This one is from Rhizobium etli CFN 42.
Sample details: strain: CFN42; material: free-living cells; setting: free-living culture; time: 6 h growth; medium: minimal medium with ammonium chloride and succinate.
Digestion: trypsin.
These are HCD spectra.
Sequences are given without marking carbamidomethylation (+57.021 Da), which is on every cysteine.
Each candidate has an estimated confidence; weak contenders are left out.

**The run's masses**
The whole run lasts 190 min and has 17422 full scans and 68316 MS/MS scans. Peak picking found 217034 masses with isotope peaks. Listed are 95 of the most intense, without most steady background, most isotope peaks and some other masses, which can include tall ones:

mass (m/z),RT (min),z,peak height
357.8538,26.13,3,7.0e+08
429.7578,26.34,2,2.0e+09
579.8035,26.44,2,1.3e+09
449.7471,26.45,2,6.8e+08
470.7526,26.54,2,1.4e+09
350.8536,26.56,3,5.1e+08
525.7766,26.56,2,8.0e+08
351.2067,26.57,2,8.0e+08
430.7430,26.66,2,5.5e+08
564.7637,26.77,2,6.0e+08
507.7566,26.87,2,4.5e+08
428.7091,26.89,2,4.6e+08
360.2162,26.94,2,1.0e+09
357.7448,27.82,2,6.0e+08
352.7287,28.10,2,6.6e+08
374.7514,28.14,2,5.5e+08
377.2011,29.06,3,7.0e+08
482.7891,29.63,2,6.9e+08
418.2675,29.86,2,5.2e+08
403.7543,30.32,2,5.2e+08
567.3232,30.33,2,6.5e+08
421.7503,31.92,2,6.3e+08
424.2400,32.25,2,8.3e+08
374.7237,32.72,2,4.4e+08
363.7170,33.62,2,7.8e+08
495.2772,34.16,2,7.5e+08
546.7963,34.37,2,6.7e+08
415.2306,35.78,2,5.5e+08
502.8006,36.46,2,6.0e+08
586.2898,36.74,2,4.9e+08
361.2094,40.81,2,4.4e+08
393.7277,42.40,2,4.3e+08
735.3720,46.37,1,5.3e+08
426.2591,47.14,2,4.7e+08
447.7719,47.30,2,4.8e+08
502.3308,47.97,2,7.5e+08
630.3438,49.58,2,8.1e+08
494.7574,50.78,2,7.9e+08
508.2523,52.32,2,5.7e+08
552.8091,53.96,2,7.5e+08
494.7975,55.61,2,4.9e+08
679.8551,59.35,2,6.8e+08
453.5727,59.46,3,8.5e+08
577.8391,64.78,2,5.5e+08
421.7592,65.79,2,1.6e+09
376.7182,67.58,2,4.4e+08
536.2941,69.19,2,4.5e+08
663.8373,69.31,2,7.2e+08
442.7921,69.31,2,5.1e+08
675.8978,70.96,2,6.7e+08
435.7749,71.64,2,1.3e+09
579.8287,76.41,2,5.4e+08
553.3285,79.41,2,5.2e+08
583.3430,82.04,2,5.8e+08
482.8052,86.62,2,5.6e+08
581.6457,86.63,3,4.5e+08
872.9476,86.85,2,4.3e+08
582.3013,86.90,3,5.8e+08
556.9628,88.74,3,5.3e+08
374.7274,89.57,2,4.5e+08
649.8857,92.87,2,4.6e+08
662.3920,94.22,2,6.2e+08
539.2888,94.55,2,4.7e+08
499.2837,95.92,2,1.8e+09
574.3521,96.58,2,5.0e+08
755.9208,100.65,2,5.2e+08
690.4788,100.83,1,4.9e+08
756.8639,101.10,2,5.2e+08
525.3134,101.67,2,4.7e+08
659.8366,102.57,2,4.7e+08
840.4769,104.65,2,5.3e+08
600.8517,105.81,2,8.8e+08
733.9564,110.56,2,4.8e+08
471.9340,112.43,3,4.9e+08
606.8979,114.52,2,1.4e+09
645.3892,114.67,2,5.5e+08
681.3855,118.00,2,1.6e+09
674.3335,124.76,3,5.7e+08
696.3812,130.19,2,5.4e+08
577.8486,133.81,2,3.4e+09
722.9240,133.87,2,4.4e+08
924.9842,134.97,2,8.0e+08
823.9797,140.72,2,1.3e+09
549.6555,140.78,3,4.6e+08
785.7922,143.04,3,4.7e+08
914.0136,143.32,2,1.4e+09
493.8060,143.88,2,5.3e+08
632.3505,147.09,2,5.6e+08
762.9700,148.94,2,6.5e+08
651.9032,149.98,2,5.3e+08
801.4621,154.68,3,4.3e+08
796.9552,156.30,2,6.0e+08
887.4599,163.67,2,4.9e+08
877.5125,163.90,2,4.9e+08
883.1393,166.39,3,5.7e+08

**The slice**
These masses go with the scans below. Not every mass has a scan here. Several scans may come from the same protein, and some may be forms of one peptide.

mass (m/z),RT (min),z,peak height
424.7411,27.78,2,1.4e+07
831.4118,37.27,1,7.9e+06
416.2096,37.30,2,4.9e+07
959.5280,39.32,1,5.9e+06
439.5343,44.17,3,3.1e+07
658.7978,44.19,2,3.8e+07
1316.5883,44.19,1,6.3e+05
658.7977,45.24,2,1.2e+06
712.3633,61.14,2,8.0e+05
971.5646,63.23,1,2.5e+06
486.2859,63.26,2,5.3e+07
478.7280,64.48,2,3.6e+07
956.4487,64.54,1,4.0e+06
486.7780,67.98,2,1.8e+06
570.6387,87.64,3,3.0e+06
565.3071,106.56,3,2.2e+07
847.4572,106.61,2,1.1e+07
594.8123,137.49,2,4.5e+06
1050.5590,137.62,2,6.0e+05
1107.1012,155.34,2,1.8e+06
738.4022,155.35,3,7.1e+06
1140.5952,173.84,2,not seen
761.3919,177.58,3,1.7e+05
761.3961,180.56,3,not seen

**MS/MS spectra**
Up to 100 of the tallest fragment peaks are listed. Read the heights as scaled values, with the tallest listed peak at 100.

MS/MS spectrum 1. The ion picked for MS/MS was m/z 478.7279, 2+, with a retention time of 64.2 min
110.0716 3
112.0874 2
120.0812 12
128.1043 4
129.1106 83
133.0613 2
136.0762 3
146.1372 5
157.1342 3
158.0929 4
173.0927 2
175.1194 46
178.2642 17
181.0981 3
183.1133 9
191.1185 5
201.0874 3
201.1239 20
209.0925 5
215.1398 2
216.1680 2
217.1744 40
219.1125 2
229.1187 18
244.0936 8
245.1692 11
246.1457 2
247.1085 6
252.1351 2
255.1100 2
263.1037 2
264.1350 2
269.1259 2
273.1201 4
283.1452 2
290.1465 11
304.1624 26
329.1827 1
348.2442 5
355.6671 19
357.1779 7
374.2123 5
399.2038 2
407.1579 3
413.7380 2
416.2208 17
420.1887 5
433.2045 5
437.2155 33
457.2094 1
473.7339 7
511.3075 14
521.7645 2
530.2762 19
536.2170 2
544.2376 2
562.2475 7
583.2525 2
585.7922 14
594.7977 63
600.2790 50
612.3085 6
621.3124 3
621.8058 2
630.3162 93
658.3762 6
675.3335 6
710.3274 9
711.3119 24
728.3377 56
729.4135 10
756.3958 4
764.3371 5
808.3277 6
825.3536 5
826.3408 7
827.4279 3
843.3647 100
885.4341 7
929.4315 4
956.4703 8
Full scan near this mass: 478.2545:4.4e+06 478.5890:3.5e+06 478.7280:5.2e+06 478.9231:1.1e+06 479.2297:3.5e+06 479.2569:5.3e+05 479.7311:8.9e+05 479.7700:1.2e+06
Interpretation: IDQYFDR
Posterior probability: 99%
Protein: Cobalamin biosynthesis protein (cobW, Q2K7B9)
Fragment ions: 112.0874: immonium R-NH3, 120.0812: immonium F, 136.0762: immonium Y, 158.0929: y1-NH3, 175.1194: y1, 201.1239: a2, 229.1187: b2, 244.0936: int DQ, 263.1037: int FD, 273.1201: y2-NH3, 290.1465: y2, 329.1827: a3, 355.6671: y5-H2O^2, 357.1779: b3, 407.1579: int DQY, 420.1887: y3-NH3, 437.2155: y3, 583.2525: y4-NH3, 600.2790: y4, 710.3274: y5-H2O, 711.3119: y5-NH3, 728.3377: y5, 825.3536: y6-H2O, 826.3408: y6-NH3, 843.3647: y6

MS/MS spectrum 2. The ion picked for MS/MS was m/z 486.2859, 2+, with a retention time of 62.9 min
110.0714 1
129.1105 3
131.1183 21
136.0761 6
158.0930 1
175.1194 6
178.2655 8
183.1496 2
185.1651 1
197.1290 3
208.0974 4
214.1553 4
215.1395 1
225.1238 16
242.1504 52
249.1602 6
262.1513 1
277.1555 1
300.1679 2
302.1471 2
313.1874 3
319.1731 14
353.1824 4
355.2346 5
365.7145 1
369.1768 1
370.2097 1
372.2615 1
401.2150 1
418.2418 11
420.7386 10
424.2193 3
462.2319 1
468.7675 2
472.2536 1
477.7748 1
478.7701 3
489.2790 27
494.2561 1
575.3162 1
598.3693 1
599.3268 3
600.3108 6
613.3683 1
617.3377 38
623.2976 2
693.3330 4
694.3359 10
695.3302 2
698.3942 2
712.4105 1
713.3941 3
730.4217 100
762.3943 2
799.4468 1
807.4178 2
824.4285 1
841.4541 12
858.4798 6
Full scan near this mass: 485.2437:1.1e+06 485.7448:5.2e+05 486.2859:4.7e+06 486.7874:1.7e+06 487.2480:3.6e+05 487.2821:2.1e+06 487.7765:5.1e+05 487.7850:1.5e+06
Interpretation: LQLQAVGSR
Posterior probability: 99%
Protein: Cobalamin biosynthesis protein (cobW, Q2K7B9)
Fragment ions: 158.0930: y1-NH3, 175.1194: y1, 214.1553: a2, 225.1238: b2-NH3, 242.1504: b2, 262.1513: y2, 300.1679: y6-H2O^2, 302.1471: y3-NH3, 313.1874: int LQA, 319.1731: y3, 355.2346: b3, 365.7145: y7^2, 370.2097: int QLQ, 401.2150: y4-NH3, 418.2418: y4, 420.7386: y8-H2O^2, 472.2536: y5-NH3, 477.7748: prec-NH3^2, 489.2790: y5, 599.3268: y6-H2O, 600.3108: y6-NH3, 617.3377: y6, 712.4105: y7-H2O, 713.3941: y7-NH3, 730.4217: y7, 841.4541: y8-NH3, 858.4798: y8

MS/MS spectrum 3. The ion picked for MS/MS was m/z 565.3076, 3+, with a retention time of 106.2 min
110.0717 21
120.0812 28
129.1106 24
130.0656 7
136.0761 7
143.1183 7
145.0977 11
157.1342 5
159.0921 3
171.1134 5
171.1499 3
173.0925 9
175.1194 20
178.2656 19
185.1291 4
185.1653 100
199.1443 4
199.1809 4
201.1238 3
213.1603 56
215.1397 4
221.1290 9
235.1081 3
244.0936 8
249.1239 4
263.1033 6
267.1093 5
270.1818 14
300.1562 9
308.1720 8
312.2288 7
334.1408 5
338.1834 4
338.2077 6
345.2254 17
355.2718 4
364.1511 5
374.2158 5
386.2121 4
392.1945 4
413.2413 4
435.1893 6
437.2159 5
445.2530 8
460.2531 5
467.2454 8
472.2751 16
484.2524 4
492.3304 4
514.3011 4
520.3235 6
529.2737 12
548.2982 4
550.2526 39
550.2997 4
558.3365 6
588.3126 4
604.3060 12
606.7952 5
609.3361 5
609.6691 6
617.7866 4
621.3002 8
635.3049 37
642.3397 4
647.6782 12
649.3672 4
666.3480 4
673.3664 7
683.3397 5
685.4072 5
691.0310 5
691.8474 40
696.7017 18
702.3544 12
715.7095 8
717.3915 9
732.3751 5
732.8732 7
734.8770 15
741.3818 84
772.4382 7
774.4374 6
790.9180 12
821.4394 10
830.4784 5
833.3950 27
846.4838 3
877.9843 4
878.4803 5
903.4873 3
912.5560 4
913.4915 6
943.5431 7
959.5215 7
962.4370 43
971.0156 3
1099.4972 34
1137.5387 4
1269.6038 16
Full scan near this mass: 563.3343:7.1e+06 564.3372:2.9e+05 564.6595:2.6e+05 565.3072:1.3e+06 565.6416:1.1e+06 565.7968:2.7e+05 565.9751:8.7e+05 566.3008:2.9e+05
Interpretation: LVVIGLHEMNQDAVR
Posterior probability: 99%
Protein: Cobalamin biosynthesis protein (cobW, Q2K7B9)
Fragment ions: 110.0717: immonium H, 143.1183: int IG-CO, 171.1134: int IG, 171.1499: int VV-CO, 175.1194: y1, 185.1653: a2, 199.1443: int VV, 213.1603: b2, 244.0936: int QD, 267.1093: int HE, 270.1818: int VIG, 308.1720: int GLH, 312.2288: b3, 345.2254: y3, 437.2159: int GLHE, 460.2531: y4, 550.2526: y9^2, 588.3126: y5, 606.7952: y10^2, 635.3049: y11^2, 666.3480: b12-H2O^2, 683.3397: y12-NH3^2, 691.8474: y12^2, 702.3544: y6, 732.3751: y13-H2O^2, 732.8732: y13-NH3^2, 741.3818: y13^2, 790.9180: y14^2, 833.3950: y7, 962.4370: y8, 1099.4972: y9, 1269.6038: y11

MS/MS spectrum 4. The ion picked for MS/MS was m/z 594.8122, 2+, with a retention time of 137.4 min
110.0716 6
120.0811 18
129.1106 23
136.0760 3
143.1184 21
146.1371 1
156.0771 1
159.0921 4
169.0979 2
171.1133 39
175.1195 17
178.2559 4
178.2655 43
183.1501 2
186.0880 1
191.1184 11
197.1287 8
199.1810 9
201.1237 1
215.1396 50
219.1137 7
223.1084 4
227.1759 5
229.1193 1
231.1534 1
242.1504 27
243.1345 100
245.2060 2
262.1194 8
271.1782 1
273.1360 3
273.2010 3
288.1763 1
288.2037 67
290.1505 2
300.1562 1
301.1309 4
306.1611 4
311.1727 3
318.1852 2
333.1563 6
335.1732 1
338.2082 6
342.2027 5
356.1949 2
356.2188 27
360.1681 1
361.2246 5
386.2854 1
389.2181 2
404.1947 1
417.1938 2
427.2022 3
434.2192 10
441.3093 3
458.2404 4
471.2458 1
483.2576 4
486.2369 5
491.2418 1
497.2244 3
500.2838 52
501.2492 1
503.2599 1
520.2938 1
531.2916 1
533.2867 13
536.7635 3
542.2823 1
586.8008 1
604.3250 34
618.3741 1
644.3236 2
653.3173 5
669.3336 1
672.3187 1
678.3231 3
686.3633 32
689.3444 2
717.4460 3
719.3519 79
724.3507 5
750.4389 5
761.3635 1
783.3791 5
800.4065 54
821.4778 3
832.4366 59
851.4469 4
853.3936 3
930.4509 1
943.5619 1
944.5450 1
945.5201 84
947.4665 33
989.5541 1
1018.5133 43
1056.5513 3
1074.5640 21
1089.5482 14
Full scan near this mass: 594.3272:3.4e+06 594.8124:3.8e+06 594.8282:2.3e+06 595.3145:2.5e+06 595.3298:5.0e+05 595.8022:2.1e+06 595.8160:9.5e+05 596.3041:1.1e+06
Interpretation: VAAFNWPDIR
Posterior probability: 99%
Protein: Cobalamin biosynthesis protein (cobW, Q2K7B9)
Fragment ions: 120.0811: immonium F, 143.1184: a2, 159.0921: immonium W, 171.1133: b2, 175.1195: y1, 242.1504: b3, 271.1782: y2-NH3, 288.2037: y2, 290.1505: int AAF, 333.1563: int AFN, 335.1732: y5-NH3^2, 361.2246: a4, 389.2181: b4, 404.1947: int AAFN, 483.2576: y4-NH3, 486.2369: b5-NH3, 500.2838: y4, 501.2492: y8-NH3^2, 503.2599: b5, 536.7635: y9-NH3^2, 669.3336: y5-NH3, 672.3187: b6-NH3, 686.3633: y5, 689.3444: b6, 783.3791: y6-NH3, 800.4065: y6, 930.4509: y7-NH3, 947.4665: y7, 1018.5133: y8, 1089.5482: y9

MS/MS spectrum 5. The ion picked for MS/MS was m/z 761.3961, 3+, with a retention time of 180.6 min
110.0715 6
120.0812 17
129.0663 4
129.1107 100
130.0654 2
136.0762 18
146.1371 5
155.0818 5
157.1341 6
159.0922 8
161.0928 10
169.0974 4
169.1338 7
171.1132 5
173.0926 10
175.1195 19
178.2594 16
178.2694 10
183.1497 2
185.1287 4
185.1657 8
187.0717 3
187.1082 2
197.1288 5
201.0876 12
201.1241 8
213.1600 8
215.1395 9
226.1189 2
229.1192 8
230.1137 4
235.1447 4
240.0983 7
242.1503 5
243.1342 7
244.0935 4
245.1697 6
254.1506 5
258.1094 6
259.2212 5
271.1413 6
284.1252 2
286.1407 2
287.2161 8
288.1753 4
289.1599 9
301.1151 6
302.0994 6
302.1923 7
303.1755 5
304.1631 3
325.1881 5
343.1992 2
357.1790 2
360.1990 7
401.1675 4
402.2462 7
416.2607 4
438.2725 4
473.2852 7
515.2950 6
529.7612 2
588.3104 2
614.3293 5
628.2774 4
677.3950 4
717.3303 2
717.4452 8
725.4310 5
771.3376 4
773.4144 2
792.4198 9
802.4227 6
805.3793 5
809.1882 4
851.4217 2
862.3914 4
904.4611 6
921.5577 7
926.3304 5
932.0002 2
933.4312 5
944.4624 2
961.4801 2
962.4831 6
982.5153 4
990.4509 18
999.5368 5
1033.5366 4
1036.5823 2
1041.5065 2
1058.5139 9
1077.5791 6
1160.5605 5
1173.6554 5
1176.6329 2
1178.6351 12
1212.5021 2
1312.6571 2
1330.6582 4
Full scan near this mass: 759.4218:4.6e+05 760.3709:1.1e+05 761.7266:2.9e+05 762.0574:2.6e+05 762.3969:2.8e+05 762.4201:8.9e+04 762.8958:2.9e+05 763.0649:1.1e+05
Interpretation: N[Deamidated]GEVPAGVLLGLGIGTEDDIANR with an M+1 precursor
Posterior probability: 90%
Protein: Cobalamin biosynthesis protein (cobW, Q2K7B9)
Fragment ions: 175.1195: y1, 289.1599: y2, 302.0994: b3, 360.1990: y3, 401.1675: b4, 473.2852: y4, 588.3104: y5, 932.0002: y19-H2O^2, 933.4312: y8, 990.4509: y9, 1160.5605: y11, 1178.6351: b13, 1312.6571: y13-H2O, 1330.6582: y13

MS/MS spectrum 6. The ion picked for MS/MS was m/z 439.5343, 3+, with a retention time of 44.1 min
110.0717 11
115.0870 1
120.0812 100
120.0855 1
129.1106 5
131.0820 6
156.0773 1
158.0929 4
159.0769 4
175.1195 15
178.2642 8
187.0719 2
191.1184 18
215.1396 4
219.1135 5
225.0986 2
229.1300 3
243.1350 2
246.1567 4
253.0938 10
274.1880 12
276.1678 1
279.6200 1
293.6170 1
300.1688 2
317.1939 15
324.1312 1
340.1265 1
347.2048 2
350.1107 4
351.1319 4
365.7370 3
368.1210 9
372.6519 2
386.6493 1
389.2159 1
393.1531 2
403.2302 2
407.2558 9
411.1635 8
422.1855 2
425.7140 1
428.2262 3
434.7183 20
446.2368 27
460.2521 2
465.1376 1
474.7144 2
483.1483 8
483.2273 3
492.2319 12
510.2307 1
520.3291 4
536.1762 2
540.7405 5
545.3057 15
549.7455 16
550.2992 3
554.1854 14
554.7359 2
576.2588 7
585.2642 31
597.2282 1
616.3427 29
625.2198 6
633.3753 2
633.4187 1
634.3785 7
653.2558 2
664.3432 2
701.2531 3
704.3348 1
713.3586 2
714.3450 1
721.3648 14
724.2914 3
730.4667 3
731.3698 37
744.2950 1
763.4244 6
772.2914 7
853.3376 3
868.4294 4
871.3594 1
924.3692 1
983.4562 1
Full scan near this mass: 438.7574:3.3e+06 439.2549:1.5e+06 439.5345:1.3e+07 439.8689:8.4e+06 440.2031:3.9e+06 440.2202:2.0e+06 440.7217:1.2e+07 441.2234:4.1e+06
Interpretation: FADDHDAVEAAR
Posterior probability: 99%
Protein: Cobalamin biosynthesis protein (cobW, Q2K7B9)
Fragment ions: 110.0717: immonium H, 120.0812: immonium F, 158.0929: y1-NH3, 175.1195: y1, 187.0719: int AD, 191.1184: a2, 219.1135: b2, 225.0986: int DH-CO, 229.1300: y2-NH3, 246.1567: y2, 253.0938: int DH, 293.6170: b5^2, 300.1688: y3-NH3, 317.1939: y3, 324.1312: int HDA, 351.1319: b6^2, 368.1210: int DDH, 386.6493: b7^2, 425.7140: y8-H2O^2, 428.2262: y4-H2O, 434.7183: y8^2, 446.2368: y4, 483.1483: int DDHD, 483.2273: y9-H2O^2, 492.2319: y9^2, 540.7405: y10-H2O^2, 545.3057: y5, 549.7455: y10^2, 576.2588: y11-H2O^2, 585.2642: y11^2, 616.3427: y6, 701.2531: b6, 713.3586: y7-H2O, 714.3450: y7-NH3, 731.3698: y7, 744.2950: a7, 772.2914: b7, 868.4294: y8, 871.3594: b8, 983.4562: y9
Apparently also in the isolation window: SAGNFEVR (2+, m/z 440.22): 159.0769: b2, 274.1880: y2, 403.2302: y3, 550.2992: y4, 664.3432: y5, 721.3648: y6

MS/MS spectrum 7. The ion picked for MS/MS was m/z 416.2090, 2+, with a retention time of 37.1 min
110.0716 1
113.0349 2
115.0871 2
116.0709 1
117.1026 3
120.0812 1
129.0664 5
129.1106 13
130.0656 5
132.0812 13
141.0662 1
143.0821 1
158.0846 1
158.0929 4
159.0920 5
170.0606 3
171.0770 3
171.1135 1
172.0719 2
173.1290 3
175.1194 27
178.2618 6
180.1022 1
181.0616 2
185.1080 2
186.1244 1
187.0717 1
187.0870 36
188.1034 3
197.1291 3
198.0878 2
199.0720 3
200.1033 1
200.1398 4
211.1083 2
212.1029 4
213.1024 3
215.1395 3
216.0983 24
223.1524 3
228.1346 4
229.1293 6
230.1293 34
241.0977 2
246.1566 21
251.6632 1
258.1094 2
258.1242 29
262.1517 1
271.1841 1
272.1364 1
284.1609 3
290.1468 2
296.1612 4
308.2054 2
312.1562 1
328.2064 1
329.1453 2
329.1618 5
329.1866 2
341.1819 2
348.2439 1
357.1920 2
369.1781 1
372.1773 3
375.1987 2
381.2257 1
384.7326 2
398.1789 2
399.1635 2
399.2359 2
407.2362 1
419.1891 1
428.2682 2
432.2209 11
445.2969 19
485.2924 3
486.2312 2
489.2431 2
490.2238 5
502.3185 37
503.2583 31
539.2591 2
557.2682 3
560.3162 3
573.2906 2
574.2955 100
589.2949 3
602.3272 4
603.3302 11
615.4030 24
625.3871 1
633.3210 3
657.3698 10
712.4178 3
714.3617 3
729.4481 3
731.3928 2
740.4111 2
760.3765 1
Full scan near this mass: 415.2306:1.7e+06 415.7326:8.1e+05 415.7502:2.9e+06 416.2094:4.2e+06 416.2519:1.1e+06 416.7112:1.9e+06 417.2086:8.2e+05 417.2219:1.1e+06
Interpretation: AWAAGEAR
Posterior probability: 99%
Protein: Cobalamin biosynthesis protein (cobW, Q2K7B9)
Fragment ions: 115.0871: int AA-CO, 129.0664: int AG, 143.0821: int AA, 158.0929: y1-NH3, 159.0920: immonium W, 175.1194: y1, 187.0717: int GE, 200.1033: int AAG, 229.1293: y2-NH3, 230.1293: a2, 246.1566: y2, 258.1094: int AGE, 258.1242: b2, 329.1453: int AAGE, 329.1618: b3, 357.1920: y3-H2O, 372.1773: y7-NH3^2, 375.1987: y3, 432.2209: y4, 486.2312: y5-NH3, 503.2583: y5, 557.2682: y6-NH3, 574.2955: y6, 760.3765: y7

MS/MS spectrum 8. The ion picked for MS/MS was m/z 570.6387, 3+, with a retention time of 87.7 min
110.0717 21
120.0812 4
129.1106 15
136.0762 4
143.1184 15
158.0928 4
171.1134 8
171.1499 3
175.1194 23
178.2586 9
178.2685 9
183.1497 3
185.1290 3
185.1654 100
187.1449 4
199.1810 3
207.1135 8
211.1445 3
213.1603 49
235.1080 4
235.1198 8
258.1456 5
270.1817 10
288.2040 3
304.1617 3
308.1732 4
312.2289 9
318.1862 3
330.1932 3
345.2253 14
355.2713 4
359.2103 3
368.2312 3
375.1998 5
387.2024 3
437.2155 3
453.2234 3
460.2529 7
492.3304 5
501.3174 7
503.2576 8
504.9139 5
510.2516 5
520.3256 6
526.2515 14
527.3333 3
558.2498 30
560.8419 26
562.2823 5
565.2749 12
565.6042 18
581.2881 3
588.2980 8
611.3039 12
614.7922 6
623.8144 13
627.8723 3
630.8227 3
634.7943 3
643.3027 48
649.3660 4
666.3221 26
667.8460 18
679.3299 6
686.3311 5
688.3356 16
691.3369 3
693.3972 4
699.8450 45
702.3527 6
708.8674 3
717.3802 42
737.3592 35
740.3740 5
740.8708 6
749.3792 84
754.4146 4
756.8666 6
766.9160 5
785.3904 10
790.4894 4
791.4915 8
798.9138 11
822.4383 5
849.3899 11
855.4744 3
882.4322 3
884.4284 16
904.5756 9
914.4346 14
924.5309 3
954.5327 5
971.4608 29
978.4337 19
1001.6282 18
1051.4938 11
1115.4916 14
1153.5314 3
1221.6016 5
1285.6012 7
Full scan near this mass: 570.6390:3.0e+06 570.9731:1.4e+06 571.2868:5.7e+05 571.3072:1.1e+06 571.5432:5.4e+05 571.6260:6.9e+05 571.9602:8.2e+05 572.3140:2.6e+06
Against scan 3, the neutral mass is about 15.99 Da heavier. The peaks in common include that scan's b2, b3, y1, y3, y4 and y6. Shifted by that mass, divided by the ion's charge: that scan's y7 to 849.3899, y8 to 978.4337, y9 to 1115.4916, y9^2 to 558.2498, y10^2 to 614.7922.
Interpretation: LVVIGLHEM[Oxidation]NQDAVR
Posterior probability: 99%
Protein: Cobalamin biosynthesis protein (cobW, Q2K7B9)
Fragment ions: 110.0717: immonium H, 143.1184: int IG-CO, 158.0928: y1-NH3, 171.1134: int IG, 175.1194: y1, 185.1654: a2, 213.1603: b2, 270.1817: int VIG, 308.1732: int GLH, 312.2289: b3, 345.2253: y3, 437.2155: int GLHE, 460.2529: y4, 526.2515: y9-CH4SO^2, 558.2498: y9^2, 611.3039: y11-CH4SO^2, 614.7922: y10^2, 634.7943: y11-NH3^2, 643.3027: y11^2, 667.8460: y12-CH4SO^2, 691.3369: y12-NH3^2, 699.8450: y12^2, 702.3527: y6, 717.3802: y13-CH4SO^2, 740.3740: y13-H2O^2, 740.8708: y13-NH3^2, 749.3792: y13^2, 766.9160: y14-CH4SO^2, 785.3904: y7-CH4SO, 798.9138: y14^2, 849.3899: y7, 914.4346: y8-CH4SO, 978.4337: y8, 1051.4938: y9-CH4SO, 1115.4916: y9, 1221.6016: y11-CH4SO, 1285.6012: y11

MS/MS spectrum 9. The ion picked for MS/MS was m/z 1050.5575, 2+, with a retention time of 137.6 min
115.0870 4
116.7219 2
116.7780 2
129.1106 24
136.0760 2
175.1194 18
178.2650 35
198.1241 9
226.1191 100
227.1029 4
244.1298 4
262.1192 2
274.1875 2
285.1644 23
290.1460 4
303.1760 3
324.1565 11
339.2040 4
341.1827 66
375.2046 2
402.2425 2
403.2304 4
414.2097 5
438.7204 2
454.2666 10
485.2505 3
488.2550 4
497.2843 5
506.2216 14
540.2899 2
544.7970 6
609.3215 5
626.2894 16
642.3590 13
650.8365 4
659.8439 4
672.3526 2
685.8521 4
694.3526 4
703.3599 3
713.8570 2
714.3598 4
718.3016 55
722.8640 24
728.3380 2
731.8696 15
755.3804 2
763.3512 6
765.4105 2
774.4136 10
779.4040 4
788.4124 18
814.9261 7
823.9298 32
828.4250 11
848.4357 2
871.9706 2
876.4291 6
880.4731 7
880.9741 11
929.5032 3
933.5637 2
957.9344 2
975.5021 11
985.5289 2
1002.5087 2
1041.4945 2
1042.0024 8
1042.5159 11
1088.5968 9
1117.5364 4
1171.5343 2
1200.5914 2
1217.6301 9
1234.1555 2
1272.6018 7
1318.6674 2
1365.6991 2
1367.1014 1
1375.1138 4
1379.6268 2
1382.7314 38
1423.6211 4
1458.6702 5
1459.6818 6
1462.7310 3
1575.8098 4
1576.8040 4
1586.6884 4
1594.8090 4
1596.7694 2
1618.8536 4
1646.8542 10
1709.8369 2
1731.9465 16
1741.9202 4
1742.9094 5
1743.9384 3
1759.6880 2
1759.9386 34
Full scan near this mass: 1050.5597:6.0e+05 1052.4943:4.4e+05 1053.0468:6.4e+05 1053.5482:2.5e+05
Interpretation: EQRPDHIVIETSGLALPQP
Posterior probability: 99%
Protein: Cobalamin biosynthesis protein (cobW, Q2K7B9)
Fragment ions: 226.1191: y2-H2O, 227.1029: y2-NH3, 244.1298: y2, 324.1565: y3-NH3, 339.2040: int LPQ, 341.1827: y3, 414.2097: b3, 454.2666: y4, 544.7970: b9^2, 609.3215: b10^2, 626.2894: b5, 650.8365: b11-H2O^2, 659.8439: b11^2, 694.3526: b12-H2O^2, 703.3599: b12^2, 722.8640: b13-H2O^2, 731.8696: b13^2, 763.3512: b6, 765.4105: y8-NH3, 779.4040: b14-H2O^2, 788.4124: b14^2, 814.9261: b15-H2O^2, 823.9298: b15^2, 848.4357: a7, 876.4291: b7, 880.4731: b16^2, 880.9741: b16^2+i, 975.5021: b8, 1088.5968: b9, 1217.6301: b10, 1318.6674: b11, 1462.7310: b13, 1575.8098: b14, 1576.8040: b14+i, 1618.8536: a15, 1646.8542: b15, 1731.9465: a16, 1741.9202: b16-H2O, 1742.9094: b16-NH3, 1759.9386: b16

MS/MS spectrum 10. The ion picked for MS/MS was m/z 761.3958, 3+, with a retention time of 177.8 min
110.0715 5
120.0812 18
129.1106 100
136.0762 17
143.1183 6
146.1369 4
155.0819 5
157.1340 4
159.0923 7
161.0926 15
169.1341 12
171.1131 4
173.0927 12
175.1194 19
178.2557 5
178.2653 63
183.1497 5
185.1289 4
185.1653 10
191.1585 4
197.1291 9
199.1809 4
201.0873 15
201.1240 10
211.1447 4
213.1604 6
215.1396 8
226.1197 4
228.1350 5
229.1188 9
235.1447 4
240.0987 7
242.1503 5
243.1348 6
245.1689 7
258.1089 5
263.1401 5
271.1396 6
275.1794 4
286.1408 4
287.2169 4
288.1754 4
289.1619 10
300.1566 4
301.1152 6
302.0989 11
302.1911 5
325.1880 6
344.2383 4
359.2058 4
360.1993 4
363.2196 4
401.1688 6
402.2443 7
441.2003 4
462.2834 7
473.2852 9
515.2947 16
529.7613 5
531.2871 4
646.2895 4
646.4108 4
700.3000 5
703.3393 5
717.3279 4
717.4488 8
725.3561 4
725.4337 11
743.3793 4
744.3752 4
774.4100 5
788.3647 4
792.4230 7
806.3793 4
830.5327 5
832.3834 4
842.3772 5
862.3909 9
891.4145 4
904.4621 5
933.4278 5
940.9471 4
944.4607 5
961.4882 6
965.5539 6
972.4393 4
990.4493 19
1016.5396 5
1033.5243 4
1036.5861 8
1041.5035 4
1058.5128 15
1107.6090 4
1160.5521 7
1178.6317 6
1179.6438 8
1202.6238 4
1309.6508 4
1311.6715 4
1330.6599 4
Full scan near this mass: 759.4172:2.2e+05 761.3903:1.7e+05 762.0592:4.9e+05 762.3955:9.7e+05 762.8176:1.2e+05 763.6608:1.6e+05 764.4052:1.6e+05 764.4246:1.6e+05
Interpretation: N[Deamidated]GEVPAGVLLGLGIGTEDDIANR with an M+1 precursor
Posterior probability: 90%
Protein: Cobalamin biosynthesis protein (cobW, Q2K7B9)
Fragment ions: 175.1194: y1, 289.1619: y2, 302.0989: b3, 360.1993: y3, 401.1688: b4, 473.2852: y4, 703.3393: y6, 832.3834: y7, 933.4278: y8, 972.4393: y9-H2O, 990.4493: y9, 1160.5521: y11, 1178.6317: b13, 1179.6438: b13+i, 1330.6599: y13

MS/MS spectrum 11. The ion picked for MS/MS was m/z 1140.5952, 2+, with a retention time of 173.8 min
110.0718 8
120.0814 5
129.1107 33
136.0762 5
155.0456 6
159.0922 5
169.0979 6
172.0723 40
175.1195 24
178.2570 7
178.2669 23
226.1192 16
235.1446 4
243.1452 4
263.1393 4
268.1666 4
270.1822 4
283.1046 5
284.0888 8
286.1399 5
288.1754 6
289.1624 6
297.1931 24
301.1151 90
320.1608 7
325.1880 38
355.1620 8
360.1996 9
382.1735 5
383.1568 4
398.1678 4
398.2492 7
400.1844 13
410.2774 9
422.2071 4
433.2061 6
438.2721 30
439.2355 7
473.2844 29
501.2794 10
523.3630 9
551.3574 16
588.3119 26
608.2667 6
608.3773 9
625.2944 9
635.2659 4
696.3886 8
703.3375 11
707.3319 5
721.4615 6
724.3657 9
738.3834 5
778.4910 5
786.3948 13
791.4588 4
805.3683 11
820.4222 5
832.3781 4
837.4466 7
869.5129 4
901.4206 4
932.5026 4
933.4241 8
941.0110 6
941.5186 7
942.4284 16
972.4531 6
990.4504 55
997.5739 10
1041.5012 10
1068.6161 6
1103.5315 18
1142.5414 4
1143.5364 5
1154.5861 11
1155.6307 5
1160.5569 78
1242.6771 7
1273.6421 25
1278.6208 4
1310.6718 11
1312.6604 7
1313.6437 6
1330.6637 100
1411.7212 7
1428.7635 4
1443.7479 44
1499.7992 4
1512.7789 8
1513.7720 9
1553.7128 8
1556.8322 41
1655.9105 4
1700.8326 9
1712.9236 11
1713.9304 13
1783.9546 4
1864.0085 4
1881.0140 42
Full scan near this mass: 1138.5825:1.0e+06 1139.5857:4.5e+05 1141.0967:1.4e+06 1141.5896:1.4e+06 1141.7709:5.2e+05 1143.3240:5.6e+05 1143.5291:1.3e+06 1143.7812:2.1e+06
Interpretation: NGEVPAGVLLGLGIGTEDDIANR
Posterior probability: 99%
Protein: Cobalamin biosynthesis protein (cobW, Q2K7B9)
Fragment ions: 155.0456: b2-NH3, 169.0979: int PA, 172.0723: b2, 175.1195: y1, 226.1192: int PAG, 268.1666: int VPA, 270.1822: int GVL, 283.1046: b3-H2O, 284.0888: b3-NH3, 286.1399: int GEV, 289.1624: y2, 301.1151: b3, 325.1880: int VPAG, 360.1996: y3, 382.1735: b4-H2O, 383.1568: b4-NH3, 400.1844: b4, 438.2721: int PAGVL, 473.2844: y4, 551.3574: int PAGVLL, 588.3119: y5, 608.2667: b7-NH3, 625.2944: b7, 703.3375: y6, 707.3319: b8-NH3, 724.3657: b8, 820.4222: b9-NH3, 832.3781: y7, 837.4466: b9, 933.4241: y8, 941.0110: y19^2, 941.5186: y19^2+i, 990.4504: y9, 1103.5315: y10, 1142.5414: y11-H2O, 1143.5364: y11-NH3, 1160.5569: y11, 1273.6421: y12, 1312.6604: y13-H2O, 1313.6437: y13-NH3, 1330.6637: y13, 1443.7479: y14, 1556.8322: y15, 1655.9105: y16, 1712.9236: y17, 1713.9304: y17+i, 1783.9546: y18, 1881.0140: y19

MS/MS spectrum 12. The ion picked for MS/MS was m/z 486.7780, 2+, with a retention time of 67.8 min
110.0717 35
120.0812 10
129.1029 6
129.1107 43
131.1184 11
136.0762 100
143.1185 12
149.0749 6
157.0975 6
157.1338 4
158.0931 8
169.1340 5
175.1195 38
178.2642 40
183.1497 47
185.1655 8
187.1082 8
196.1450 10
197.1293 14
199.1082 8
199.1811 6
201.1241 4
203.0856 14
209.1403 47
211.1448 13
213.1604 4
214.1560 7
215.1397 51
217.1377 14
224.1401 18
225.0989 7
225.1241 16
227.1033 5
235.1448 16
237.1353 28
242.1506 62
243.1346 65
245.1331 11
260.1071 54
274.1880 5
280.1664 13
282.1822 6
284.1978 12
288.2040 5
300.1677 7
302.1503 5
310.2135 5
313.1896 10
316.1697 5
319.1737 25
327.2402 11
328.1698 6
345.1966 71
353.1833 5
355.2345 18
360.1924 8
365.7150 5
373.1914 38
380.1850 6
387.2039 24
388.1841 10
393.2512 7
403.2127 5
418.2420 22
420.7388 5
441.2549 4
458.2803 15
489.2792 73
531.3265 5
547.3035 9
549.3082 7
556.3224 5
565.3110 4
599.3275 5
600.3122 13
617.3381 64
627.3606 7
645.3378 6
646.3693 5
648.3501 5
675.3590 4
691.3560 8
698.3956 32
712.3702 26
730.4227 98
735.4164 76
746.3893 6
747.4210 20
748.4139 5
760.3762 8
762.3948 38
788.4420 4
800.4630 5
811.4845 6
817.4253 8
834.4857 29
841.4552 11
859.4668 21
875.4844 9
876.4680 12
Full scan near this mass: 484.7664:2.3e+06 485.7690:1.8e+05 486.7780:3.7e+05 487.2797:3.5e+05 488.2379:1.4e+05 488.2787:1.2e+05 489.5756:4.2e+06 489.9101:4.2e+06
Relative to scan 2, the neutral mass is about 0.98 Da heavier. Shared peaks include scan 2's y1, y3, y4, y5, y6, y7 and y7^2. Moved by the same mass: that scan's b2 to 243.1346, y8 to 859.4668.
Interpretation: LQ[Deamidated]LQAVGSR
Posterior probability: 98%
Protein: Cobalamin biosynthesis protein (cobW, Q2K7B9)
Fragment ions: 158.0931: y1-NH3, 175.1195: y1, 215.1397: a2, 225.1241: b2-H2O, 243.1346: b2, 300.1677: y6-H2O^2, 302.1503: y3-NH3, 313.1896: int LQA, 319.1737: y3, 365.7150: y7^2, 418.2420: y4, 489.2792: y5, 599.3275: y6-H2O, 600.3122: y6-NH3, 617.3381: y6, 730.4227: y7, 841.4552: y8-H2O, 859.4668: y8

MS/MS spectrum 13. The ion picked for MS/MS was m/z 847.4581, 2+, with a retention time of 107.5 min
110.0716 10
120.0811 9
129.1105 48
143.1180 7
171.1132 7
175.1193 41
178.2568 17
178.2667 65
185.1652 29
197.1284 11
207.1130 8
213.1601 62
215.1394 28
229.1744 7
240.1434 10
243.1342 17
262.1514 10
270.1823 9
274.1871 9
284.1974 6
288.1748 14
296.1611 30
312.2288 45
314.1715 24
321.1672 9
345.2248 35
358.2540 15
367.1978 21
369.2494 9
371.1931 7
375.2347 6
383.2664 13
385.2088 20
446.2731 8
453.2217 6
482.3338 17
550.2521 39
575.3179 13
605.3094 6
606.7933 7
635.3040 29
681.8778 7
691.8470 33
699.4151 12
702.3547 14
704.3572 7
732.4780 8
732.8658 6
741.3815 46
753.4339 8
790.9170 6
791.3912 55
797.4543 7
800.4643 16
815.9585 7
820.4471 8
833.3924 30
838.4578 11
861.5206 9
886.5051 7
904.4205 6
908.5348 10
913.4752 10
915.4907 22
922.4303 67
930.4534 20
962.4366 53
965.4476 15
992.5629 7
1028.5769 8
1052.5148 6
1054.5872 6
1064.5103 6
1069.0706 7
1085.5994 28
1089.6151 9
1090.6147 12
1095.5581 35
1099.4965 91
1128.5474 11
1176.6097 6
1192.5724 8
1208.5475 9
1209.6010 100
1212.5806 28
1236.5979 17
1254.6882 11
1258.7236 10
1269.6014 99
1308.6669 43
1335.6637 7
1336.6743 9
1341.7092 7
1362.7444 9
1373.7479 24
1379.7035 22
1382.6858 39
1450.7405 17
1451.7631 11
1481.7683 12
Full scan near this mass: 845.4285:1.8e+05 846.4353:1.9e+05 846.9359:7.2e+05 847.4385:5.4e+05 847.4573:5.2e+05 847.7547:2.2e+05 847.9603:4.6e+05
The same neutral mass as scan 3, in a different charge state. Shared peaks include that scan's y9, y9^2, y10^2, y11, y11^2, y12^2, y13^2 and y14^2.
Interpretation: LVVIGLHEMNQDAVR
Posterior probability: 99%
Protein: Cobalamin biosynthesis protein (cobW, Q2K7B9)
Fragment ions: 110.0716: immonium H, 143.1180: int IG-CO, 171.1132: int IG, 175.1193: y1, 185.1652: a2, 213.1601: b2, 270.1823: int VIG, 274.1871: y2, 284.1974: int IGL, 312.2288: b3, 345.2248: y3, 369.2494: int VVIG, 383.2664: int VIGL, 482.3338: b5, 550.2521: y9^2, 606.7933: y10^2, 635.3040: y11^2, 691.8470: y12^2, 702.3547: y6, 732.4780: b7, 732.8658: y13-NH3^2, 741.3815: y13^2, 790.9170: y14^2, 833.3924: y7, 838.4578: prec-H2O^2, 861.5206: b8, 962.4366: y8, 992.5629: b9, 1099.4965: y9, 1212.5806: y10, 1269.6014: y11, 1382.6858: y12, 1481.7683: y13

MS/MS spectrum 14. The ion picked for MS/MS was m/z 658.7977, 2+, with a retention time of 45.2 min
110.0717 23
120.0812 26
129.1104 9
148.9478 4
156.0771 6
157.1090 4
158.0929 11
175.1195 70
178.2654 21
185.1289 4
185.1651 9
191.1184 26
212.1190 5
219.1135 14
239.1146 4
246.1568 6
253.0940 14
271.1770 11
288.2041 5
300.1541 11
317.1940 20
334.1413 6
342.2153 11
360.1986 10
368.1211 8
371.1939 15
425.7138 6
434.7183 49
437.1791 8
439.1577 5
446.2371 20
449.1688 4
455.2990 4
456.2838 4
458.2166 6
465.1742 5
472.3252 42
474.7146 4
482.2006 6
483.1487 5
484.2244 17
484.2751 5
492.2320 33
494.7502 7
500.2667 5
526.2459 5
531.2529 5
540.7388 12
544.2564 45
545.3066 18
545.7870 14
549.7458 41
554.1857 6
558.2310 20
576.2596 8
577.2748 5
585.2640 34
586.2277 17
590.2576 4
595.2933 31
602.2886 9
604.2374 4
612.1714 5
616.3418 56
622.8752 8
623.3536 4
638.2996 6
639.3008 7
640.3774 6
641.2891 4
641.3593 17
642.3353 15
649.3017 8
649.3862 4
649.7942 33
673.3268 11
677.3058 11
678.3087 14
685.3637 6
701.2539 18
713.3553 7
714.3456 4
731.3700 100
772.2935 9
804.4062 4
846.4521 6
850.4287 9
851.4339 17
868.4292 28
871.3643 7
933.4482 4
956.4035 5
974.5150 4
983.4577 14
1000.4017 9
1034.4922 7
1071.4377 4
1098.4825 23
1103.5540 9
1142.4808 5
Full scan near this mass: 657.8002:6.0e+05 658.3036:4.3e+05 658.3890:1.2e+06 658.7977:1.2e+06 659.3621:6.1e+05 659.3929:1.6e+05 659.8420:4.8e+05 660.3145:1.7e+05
Same neutral mass as scan 6, in a different charge state. The peaks in common include that scan's y6, y7, y8, y8^2, y9, y9^2, y10^2 and y11^2.
Interpretation: FADDHDAVEAAR
Posterior probability: 99%
Protein: Cobalamin biosynthesis protein (cobW, Q2K7B9)
Fragment ions: 110.0717: immonium H, 120.0812: immonium F, 157.1090: y1-H2O, 158.0929: y1-NH3, 175.1195: y1, 191.1184: a2, 219.1135: b2, 246.1568: y2, 253.0940: int DH, 300.1541: int AVE, 317.1940: y3, 334.1413: b3, 368.1211: int DDH, 371.1939: int AVEA, 425.7138: y8-H2O^2, 434.7183: y8^2, 439.1577: int ADDH, 446.2371: y4, 449.1688: b4, 483.1487: int DDHD, 492.2320: y9^2, 540.7388: y10-H2O^2, 545.3066: y5, 549.7458: y10^2, 558.2310: a5, 576.2596: y11-H2O^2, 585.2640: y11^2, 586.2277: b5, 616.3418: y6, 649.7942: prec-H2O^2, 701.2539: b6, 713.3553: y7-H2O, 714.3456: y7-NH3, 731.3700: y7, 772.2935: b7, 868.4292: y8, 871.3643: b8, 983.4577: y9, 1000.4017: b9, 1071.4377: b10, 1098.4825: y10, 1142.4808: b11

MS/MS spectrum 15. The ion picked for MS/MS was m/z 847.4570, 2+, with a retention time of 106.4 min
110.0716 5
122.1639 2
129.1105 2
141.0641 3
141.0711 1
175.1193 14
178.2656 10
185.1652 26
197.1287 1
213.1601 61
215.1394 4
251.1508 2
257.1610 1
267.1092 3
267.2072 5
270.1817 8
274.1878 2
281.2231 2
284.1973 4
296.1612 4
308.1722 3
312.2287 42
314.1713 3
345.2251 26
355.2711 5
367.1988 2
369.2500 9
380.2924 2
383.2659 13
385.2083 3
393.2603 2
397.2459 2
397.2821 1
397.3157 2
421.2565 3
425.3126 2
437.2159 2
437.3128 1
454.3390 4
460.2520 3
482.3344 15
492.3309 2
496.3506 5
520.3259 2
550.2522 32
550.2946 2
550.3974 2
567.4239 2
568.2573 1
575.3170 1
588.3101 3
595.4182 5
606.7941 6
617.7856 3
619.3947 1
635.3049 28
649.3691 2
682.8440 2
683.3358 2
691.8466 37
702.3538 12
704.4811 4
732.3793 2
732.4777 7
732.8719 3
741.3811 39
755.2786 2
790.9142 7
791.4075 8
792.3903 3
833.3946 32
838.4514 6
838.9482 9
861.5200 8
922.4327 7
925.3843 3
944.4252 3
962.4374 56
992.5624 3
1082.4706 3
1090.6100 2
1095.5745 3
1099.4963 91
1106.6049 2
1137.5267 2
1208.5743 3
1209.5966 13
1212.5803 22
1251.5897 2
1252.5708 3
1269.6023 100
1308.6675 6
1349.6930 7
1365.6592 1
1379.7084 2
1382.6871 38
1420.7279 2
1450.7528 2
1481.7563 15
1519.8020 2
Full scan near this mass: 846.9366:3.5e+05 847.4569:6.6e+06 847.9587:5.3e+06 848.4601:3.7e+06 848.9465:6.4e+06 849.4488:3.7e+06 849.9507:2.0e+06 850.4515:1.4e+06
Same neutral mass as scan 3, at another charge and at about the same time. Recurring here: that scan's y9, y9^2, y10^2, y11, y11^2, y12^2, y13^2 and y14^2.
Interpretation: LVVIGLHEMNQDAVR
Posterior probability: 99%
Protein: Cobalamin biosynthesis protein (cobW, Q2K7B9)
Fragment ions: 110.0716: immonium H, 175.1193: y1, 185.1652: a2, 213.1601: b2, 251.1508: int LH, 257.1610: y2-NH3, 267.1092: int HE, 270.1817: int VIG, 274.1878: y2, 284.1973: int IGL, 308.1722: int GLH, 312.2287: b3, 345.2251: y3, 369.2500: int VVIG, 383.2659: int VIGL, 397.3157: a4, 421.2565: int IGLH, 425.3126: b4, 437.2159: int GLHE, 454.3390: a5, 460.2520: y4, 482.3344: b5, 550.2522: y9^2, 567.4239: a6, 588.3101: y5, 595.4182: b6, 606.7941: y10^2, 635.3049: y11^2, 682.8440: y12-H2O^2, 683.3358: y12-NH3^2, 691.8466: y12^2, 702.3538: y6, 704.4811: a7, 732.3793: y13-H2O^2, 732.4777: b7, 732.8719: y13-NH3^2, 741.3811: y13^2, 790.9142: y14^2, 833.3946: y7, 838.4514: prec-H2O^2, 838.9482: prec-NH3^2, 861.5200: b8, 944.4252: y8-H2O, 962.4374: y8, 992.5624: b9, 1082.4706: y9-NH3, 1099.4963: y9, 1106.6049: b10, 1212.5803: y10, 1251.5897: y11-H2O, 1252.5708: y11-NH3, 1269.6023: y11, 1349.6930: b12, 1365.6592: y12-NH3, 1382.6871: y12, 1420.7279: b13, 1481.7563: y13, 1519.8020: b14

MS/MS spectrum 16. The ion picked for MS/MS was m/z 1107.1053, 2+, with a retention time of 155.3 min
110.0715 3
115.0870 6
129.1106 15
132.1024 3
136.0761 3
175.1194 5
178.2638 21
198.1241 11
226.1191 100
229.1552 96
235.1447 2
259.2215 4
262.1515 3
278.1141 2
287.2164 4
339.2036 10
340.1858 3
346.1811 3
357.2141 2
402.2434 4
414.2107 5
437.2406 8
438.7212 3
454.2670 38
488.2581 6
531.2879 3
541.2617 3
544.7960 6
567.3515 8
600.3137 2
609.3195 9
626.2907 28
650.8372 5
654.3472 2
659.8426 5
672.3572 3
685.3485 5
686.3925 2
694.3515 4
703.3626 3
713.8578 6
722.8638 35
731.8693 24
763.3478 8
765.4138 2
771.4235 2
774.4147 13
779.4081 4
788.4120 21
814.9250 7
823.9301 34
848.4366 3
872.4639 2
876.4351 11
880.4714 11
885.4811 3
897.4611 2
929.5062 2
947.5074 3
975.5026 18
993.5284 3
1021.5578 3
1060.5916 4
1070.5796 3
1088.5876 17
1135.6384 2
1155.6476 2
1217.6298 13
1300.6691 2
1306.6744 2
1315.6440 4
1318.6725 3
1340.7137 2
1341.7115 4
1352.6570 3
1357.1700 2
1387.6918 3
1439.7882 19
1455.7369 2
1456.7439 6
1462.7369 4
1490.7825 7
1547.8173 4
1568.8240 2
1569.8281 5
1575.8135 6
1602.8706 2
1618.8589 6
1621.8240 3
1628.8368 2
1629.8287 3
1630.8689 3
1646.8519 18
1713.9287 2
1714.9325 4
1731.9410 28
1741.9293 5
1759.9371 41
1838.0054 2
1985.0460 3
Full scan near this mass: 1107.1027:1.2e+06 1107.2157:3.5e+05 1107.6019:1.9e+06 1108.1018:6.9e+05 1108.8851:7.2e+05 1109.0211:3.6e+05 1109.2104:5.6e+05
Relative to scan 9, this peptide measures about 113.10 Da heavier. The peaks in common include that scan's b13, b13^2, b14, b14^2, b15, b15^2, b16 and b16^2. Shifted by that mass: scan 9's y3 to 454.2670 (y4 here), y4 to 567.3515 (y5 here).
Interpretation: EQRPDHIVIETSGLALPQPL
Posterior probability: 99%
Protein: Cobalamin biosynthesis protein (cobW, Q2K7B9)
Fragment ions: 110.0715: immonium H, 132.1024: y1, 198.1241: int PQ-CO, 226.1191: int PQ, 229.1552: y2, 339.2036: y3-H2O, 340.1858: y3-NH3, 357.2141: y3, 414.2107: b3, 437.2406: y4-NH3, 454.2670: y4, 567.3515: y5, 600.3137: b10-H2O^2, 609.3195: b10^2, 626.2907: b5, 650.8372: b11-H2O^2, 659.8426: b11^2, 694.3515: b12-H2O^2, 703.3626: b12^2, 722.8638: b13-H2O^2, 731.8693: b13^2, 763.3478: b6, 779.4081: b14-H2O^2, 788.4120: b14^2, 814.9250: b15-H2O^2, 823.9301: b15^2, 848.4366: a7, 876.4351: b7, 880.4714: b16^2, 947.5074: a8, 975.5026: b8, 1060.5916: a9, 1070.5796: b9-H2O, 1088.5876: b9, 1217.6298: b10, 1300.6691: b11-H2O, 1318.6725: b11, 1387.6918: b12-H2O, 1462.7369: b13, 1547.8173: a14, 1575.8135: b14, 1618.8589: a15, 1628.8368: b15-H2O, 1629.8287: b15-NH3, 1646.8519: b15, 1731.9410: a16, 1741.9293: b16-H2O, 1759.9371: b16, 1985.0460: b18

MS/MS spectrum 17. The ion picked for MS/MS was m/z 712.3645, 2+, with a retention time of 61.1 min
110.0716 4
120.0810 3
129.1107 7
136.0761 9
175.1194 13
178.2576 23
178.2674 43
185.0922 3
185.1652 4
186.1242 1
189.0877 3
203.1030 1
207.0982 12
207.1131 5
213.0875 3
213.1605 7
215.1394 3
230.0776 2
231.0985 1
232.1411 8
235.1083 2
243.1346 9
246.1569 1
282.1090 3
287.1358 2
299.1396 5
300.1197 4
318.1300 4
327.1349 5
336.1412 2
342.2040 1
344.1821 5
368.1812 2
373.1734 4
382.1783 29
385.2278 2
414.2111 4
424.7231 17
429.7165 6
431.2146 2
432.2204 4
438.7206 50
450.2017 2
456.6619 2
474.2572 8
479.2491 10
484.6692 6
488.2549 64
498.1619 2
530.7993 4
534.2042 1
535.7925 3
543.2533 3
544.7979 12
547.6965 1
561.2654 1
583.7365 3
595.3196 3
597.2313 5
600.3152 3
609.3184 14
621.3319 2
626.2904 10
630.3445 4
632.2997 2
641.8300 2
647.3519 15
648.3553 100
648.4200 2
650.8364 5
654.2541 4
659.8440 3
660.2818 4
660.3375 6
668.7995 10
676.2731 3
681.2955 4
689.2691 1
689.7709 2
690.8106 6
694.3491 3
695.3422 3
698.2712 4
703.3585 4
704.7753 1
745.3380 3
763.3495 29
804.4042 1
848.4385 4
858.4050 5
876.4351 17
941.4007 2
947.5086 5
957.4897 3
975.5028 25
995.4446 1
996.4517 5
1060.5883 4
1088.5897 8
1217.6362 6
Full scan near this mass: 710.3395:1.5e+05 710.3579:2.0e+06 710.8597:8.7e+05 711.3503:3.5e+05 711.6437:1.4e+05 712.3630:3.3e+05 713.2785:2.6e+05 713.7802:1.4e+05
Against scan 9, this peptide measures about 676.39 Da lighter. Recurring here: that scan's b6, b7, b8, b9, b9^2, b10, b10^2 and b11^2.
Interpretation: EQRPDHIVIETS
Posterior probability: 99%
Protein: Cobalamin biosynthesis protein (cobW, Q2K7B9)
Fragment ions: 110.0716: immonium H, 185.0922: int PD-CO, 185.1652: int IV-CO, 189.0877: y2-H2O, 203.1030: int ET-CO, 207.0982: y2, 213.0875: int PD, 213.1605: int IV, 215.1394: int IE-CO, 231.0985: int ET, 243.1346: int IE, 318.1300: y3-H2O, 336.1412: y3, 342.2040: int VIE, 344.1821: int IET, 373.1734: b6-H2O^2, 382.1783: b6^2, 414.2111: b3, 429.7165: b7-H2O^2, 431.2146: y4-H2O, 438.7206: b7^2, 479.2491: b8-H2O^2, 488.2549: b8^2, 535.7925: b9-H2O^2, 544.7979: b9^2, 600.3152: b10-H2O^2, 609.3184: b10^2, 626.2904: b5, 650.8364: b11-H2O^2, 659.8440: b11^2, 703.3585: prec-H2O^2, 745.3380: b6-H2O, 763.3495: b6, 848.4385: a7, 876.4351: b7, 947.5086: a8, 957.4897: b8-H2O, 975.5028: b8, 1060.5883: a9, 1088.5897: b9, 1217.6362: b10

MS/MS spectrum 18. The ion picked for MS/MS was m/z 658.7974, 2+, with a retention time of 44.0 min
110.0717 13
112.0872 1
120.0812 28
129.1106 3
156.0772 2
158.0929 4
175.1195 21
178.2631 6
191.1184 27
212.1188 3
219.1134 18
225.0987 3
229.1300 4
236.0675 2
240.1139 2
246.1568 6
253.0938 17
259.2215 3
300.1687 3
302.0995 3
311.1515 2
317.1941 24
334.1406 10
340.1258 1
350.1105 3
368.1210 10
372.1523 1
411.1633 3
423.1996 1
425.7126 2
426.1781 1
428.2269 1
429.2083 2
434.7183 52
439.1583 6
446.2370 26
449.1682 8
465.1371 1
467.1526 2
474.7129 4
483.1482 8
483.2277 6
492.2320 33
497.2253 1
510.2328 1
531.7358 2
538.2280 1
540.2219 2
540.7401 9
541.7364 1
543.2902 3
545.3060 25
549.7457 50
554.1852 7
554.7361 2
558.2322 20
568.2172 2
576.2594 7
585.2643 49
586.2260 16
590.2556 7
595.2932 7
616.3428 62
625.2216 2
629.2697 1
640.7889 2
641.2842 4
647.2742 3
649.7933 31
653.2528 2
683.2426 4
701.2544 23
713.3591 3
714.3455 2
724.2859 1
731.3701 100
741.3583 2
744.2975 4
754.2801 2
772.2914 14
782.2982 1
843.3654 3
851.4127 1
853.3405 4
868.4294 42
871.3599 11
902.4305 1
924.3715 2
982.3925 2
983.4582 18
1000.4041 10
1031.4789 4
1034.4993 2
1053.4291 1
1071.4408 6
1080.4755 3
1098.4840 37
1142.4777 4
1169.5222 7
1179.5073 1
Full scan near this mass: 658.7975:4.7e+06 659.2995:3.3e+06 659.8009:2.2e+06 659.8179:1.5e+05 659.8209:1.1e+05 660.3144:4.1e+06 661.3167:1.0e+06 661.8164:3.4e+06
The same precursor as scan 14. Recurring here: scan 14's y7, y8, y8^2, y9, y9^2, y10, y10^2 and y11^2.
Interpretation: FADDHDAVEAAR
Posterior probability: 99%
Protein: Cobalamin biosynthesis protein (cobW, Q2K7B9)
Fragment ions: 110.0717: immonium H, 112.0872: immonium R-NH3, 120.0812: immonium F, 158.0929: y1-NH3, 175.1195: y1, 191.1184: a2, 219.1134: b2, 225.0987: int DH-CO, 229.1300: y2-NH3, 246.1568: y2, 253.0938: int DH, 300.1687: y3-NH3, 302.0995: int ADD, 317.1941: y3, 334.1406: b3, 368.1210: int DDH, 423.1996: int HDAV, 425.7126: y8-H2O^2, 428.2269: y4-H2O, 429.2083: y4-NH3, 434.7183: y8^2, 439.1583: int ADDH, 446.2370: y4, 449.1682: b4, 483.1482: int DDHD, 483.2277: y9-H2O^2, 492.2320: y9^2, 540.7401: y10-H2O^2, 545.3060: y5, 549.7457: y10^2, 558.2322: a5, 568.2172: b5-H2O, 576.2594: y11-H2O^2, 585.2643: y11^2, 586.2260: b5, 616.3428: y6, 649.7933: prec-H2O^2, 683.2426: b6-H2O, 701.2544: b6, 713.3591: y7-H2O, 714.3455: y7-NH3, 731.3701: y7, 744.2975: a7, 754.2801: b7-H2O, 772.2914: b7, 843.3654: a8, 868.4294: y8, 871.3599: b8, 982.3925: b9-H2O, 983.4582: y9, 1000.4041: b9, 1053.4291: b10-H2O, 1071.4408: b10, 1080.4755: y10-H2O, 1098.4840: y10, 1142.4777: b11, 1169.5222: y11

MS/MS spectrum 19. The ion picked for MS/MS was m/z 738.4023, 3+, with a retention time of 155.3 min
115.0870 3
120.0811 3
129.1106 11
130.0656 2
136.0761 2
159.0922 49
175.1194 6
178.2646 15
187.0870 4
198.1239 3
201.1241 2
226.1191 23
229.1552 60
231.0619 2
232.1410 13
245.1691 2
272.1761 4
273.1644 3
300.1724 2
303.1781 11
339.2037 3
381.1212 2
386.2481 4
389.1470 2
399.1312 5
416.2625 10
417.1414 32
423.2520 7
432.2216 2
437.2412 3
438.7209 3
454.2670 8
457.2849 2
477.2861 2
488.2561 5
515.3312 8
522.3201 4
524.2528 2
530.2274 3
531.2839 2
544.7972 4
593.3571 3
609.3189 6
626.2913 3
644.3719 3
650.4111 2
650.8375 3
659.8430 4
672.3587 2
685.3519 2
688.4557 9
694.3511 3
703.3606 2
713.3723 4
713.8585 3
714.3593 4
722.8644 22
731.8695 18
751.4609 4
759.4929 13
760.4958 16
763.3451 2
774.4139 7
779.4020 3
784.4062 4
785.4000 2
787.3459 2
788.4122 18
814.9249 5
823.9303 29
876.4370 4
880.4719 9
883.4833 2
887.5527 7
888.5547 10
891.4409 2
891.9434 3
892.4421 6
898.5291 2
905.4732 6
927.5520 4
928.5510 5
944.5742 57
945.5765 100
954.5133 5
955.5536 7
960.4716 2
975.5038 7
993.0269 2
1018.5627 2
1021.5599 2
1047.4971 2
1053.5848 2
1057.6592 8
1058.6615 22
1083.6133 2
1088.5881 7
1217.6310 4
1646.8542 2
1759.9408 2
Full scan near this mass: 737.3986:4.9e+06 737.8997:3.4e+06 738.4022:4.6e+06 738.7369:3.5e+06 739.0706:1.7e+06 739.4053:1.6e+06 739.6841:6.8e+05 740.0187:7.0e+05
The same neutral mass as scan 16, in a different charge state and at about the same time. The peaks in common include that scan's b13^2, b14^2, b15, b15^2, b16, b16^2, y2 and y4.
Interpretation: EQRPDHIVIETSGLALPQPL
Posterior probability: 99%
Protein: Cobalamin biosynthesis protein (cobW, Q2K7B9)
Fragment ions: 229.1552: y2, 339.2037: y3-H2O, 437.2412: y4-NH3, 438.7209: b7^2, 454.2670: y4, 488.2561: b8^2, 544.7972: b9^2, 609.3189: b10^2, 626.2913: b5, 650.8375: b11-H2O^2, 659.8430: b11^2, 694.3511: b12-H2O^2, 703.3606: b12^2, 722.8644: b13-H2O^2, 731.8695: b13^2, 763.3451: b6, 779.4020: b14-H2O^2, 788.4122: b14^2, 814.9249: b15-H2O^2, 823.9303: b15^2, 876.4370: b7, 880.4719: b16^2, 975.5038: b8, 993.0269: b18^2, 1088.5881: b9, 1217.6310: b10, 1646.8542: b15, 1759.9408: b16

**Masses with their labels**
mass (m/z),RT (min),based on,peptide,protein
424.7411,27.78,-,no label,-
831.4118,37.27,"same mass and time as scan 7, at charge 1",AWAAGEAR,cobW
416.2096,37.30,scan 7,AWAAGEAR,cobW
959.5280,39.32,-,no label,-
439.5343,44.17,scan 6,FADDHDAVEAAR,cobW
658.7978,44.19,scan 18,FADDHDAVEAAR,cobW
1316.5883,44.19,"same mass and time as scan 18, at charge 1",FADDHDAVEAAR,cobW
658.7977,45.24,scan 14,FADDHDAVEAAR,cobW
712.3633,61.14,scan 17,EQRPDHIVIETS,cobW
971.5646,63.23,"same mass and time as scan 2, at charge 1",LQLQAVGSR,cobW
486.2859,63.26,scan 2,LQLQAVGSR,cobW
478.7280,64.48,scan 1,IDQYFDR,cobW
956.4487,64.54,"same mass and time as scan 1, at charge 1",IDQYFDR,cobW
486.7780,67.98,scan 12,LQ[Deamidated]LQAVGSR,cobW
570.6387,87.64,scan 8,LVVIGLHEM[Oxidation]NQDAVR,cobW
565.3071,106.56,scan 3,LVVIGLHEMNQDAVR,cobW
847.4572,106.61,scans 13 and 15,LVVIGLHEMNQDAVR,cobW
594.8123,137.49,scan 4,VAAFNWPDIR,cobW
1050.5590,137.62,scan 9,EQRPDHIVIETSGLALPQP,cobW
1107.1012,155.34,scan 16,EQRPDHIVIETSGLALPQPL,cobW
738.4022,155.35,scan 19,EQRPDHIVIETSGLALPQPL,cobW
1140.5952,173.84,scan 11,NGEVPAGVLLGLGIGTEDDIANR,cobW
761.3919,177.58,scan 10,N[Deamidated]GEVPAGVLLGLGIGTEDDIANR with an M+1 precursor,cobW
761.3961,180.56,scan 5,N[Deamidated]GEVPAGVLLGLGIGTEDDIANR with an M+1 precursor,cobW

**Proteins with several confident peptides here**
- Scans 1, 2, 3, 4, 5, 6, 7, 8, 9, 10, 11, 12, 13, 14, 15, 16, 17, 18 and 19: 10 peptides of Cobalamin biosynthesis protein (cobW, Q2K7B9). These scans cover residues 92-121, 143-154, 215-237, 301-324 and 328-342 of its 351 residues.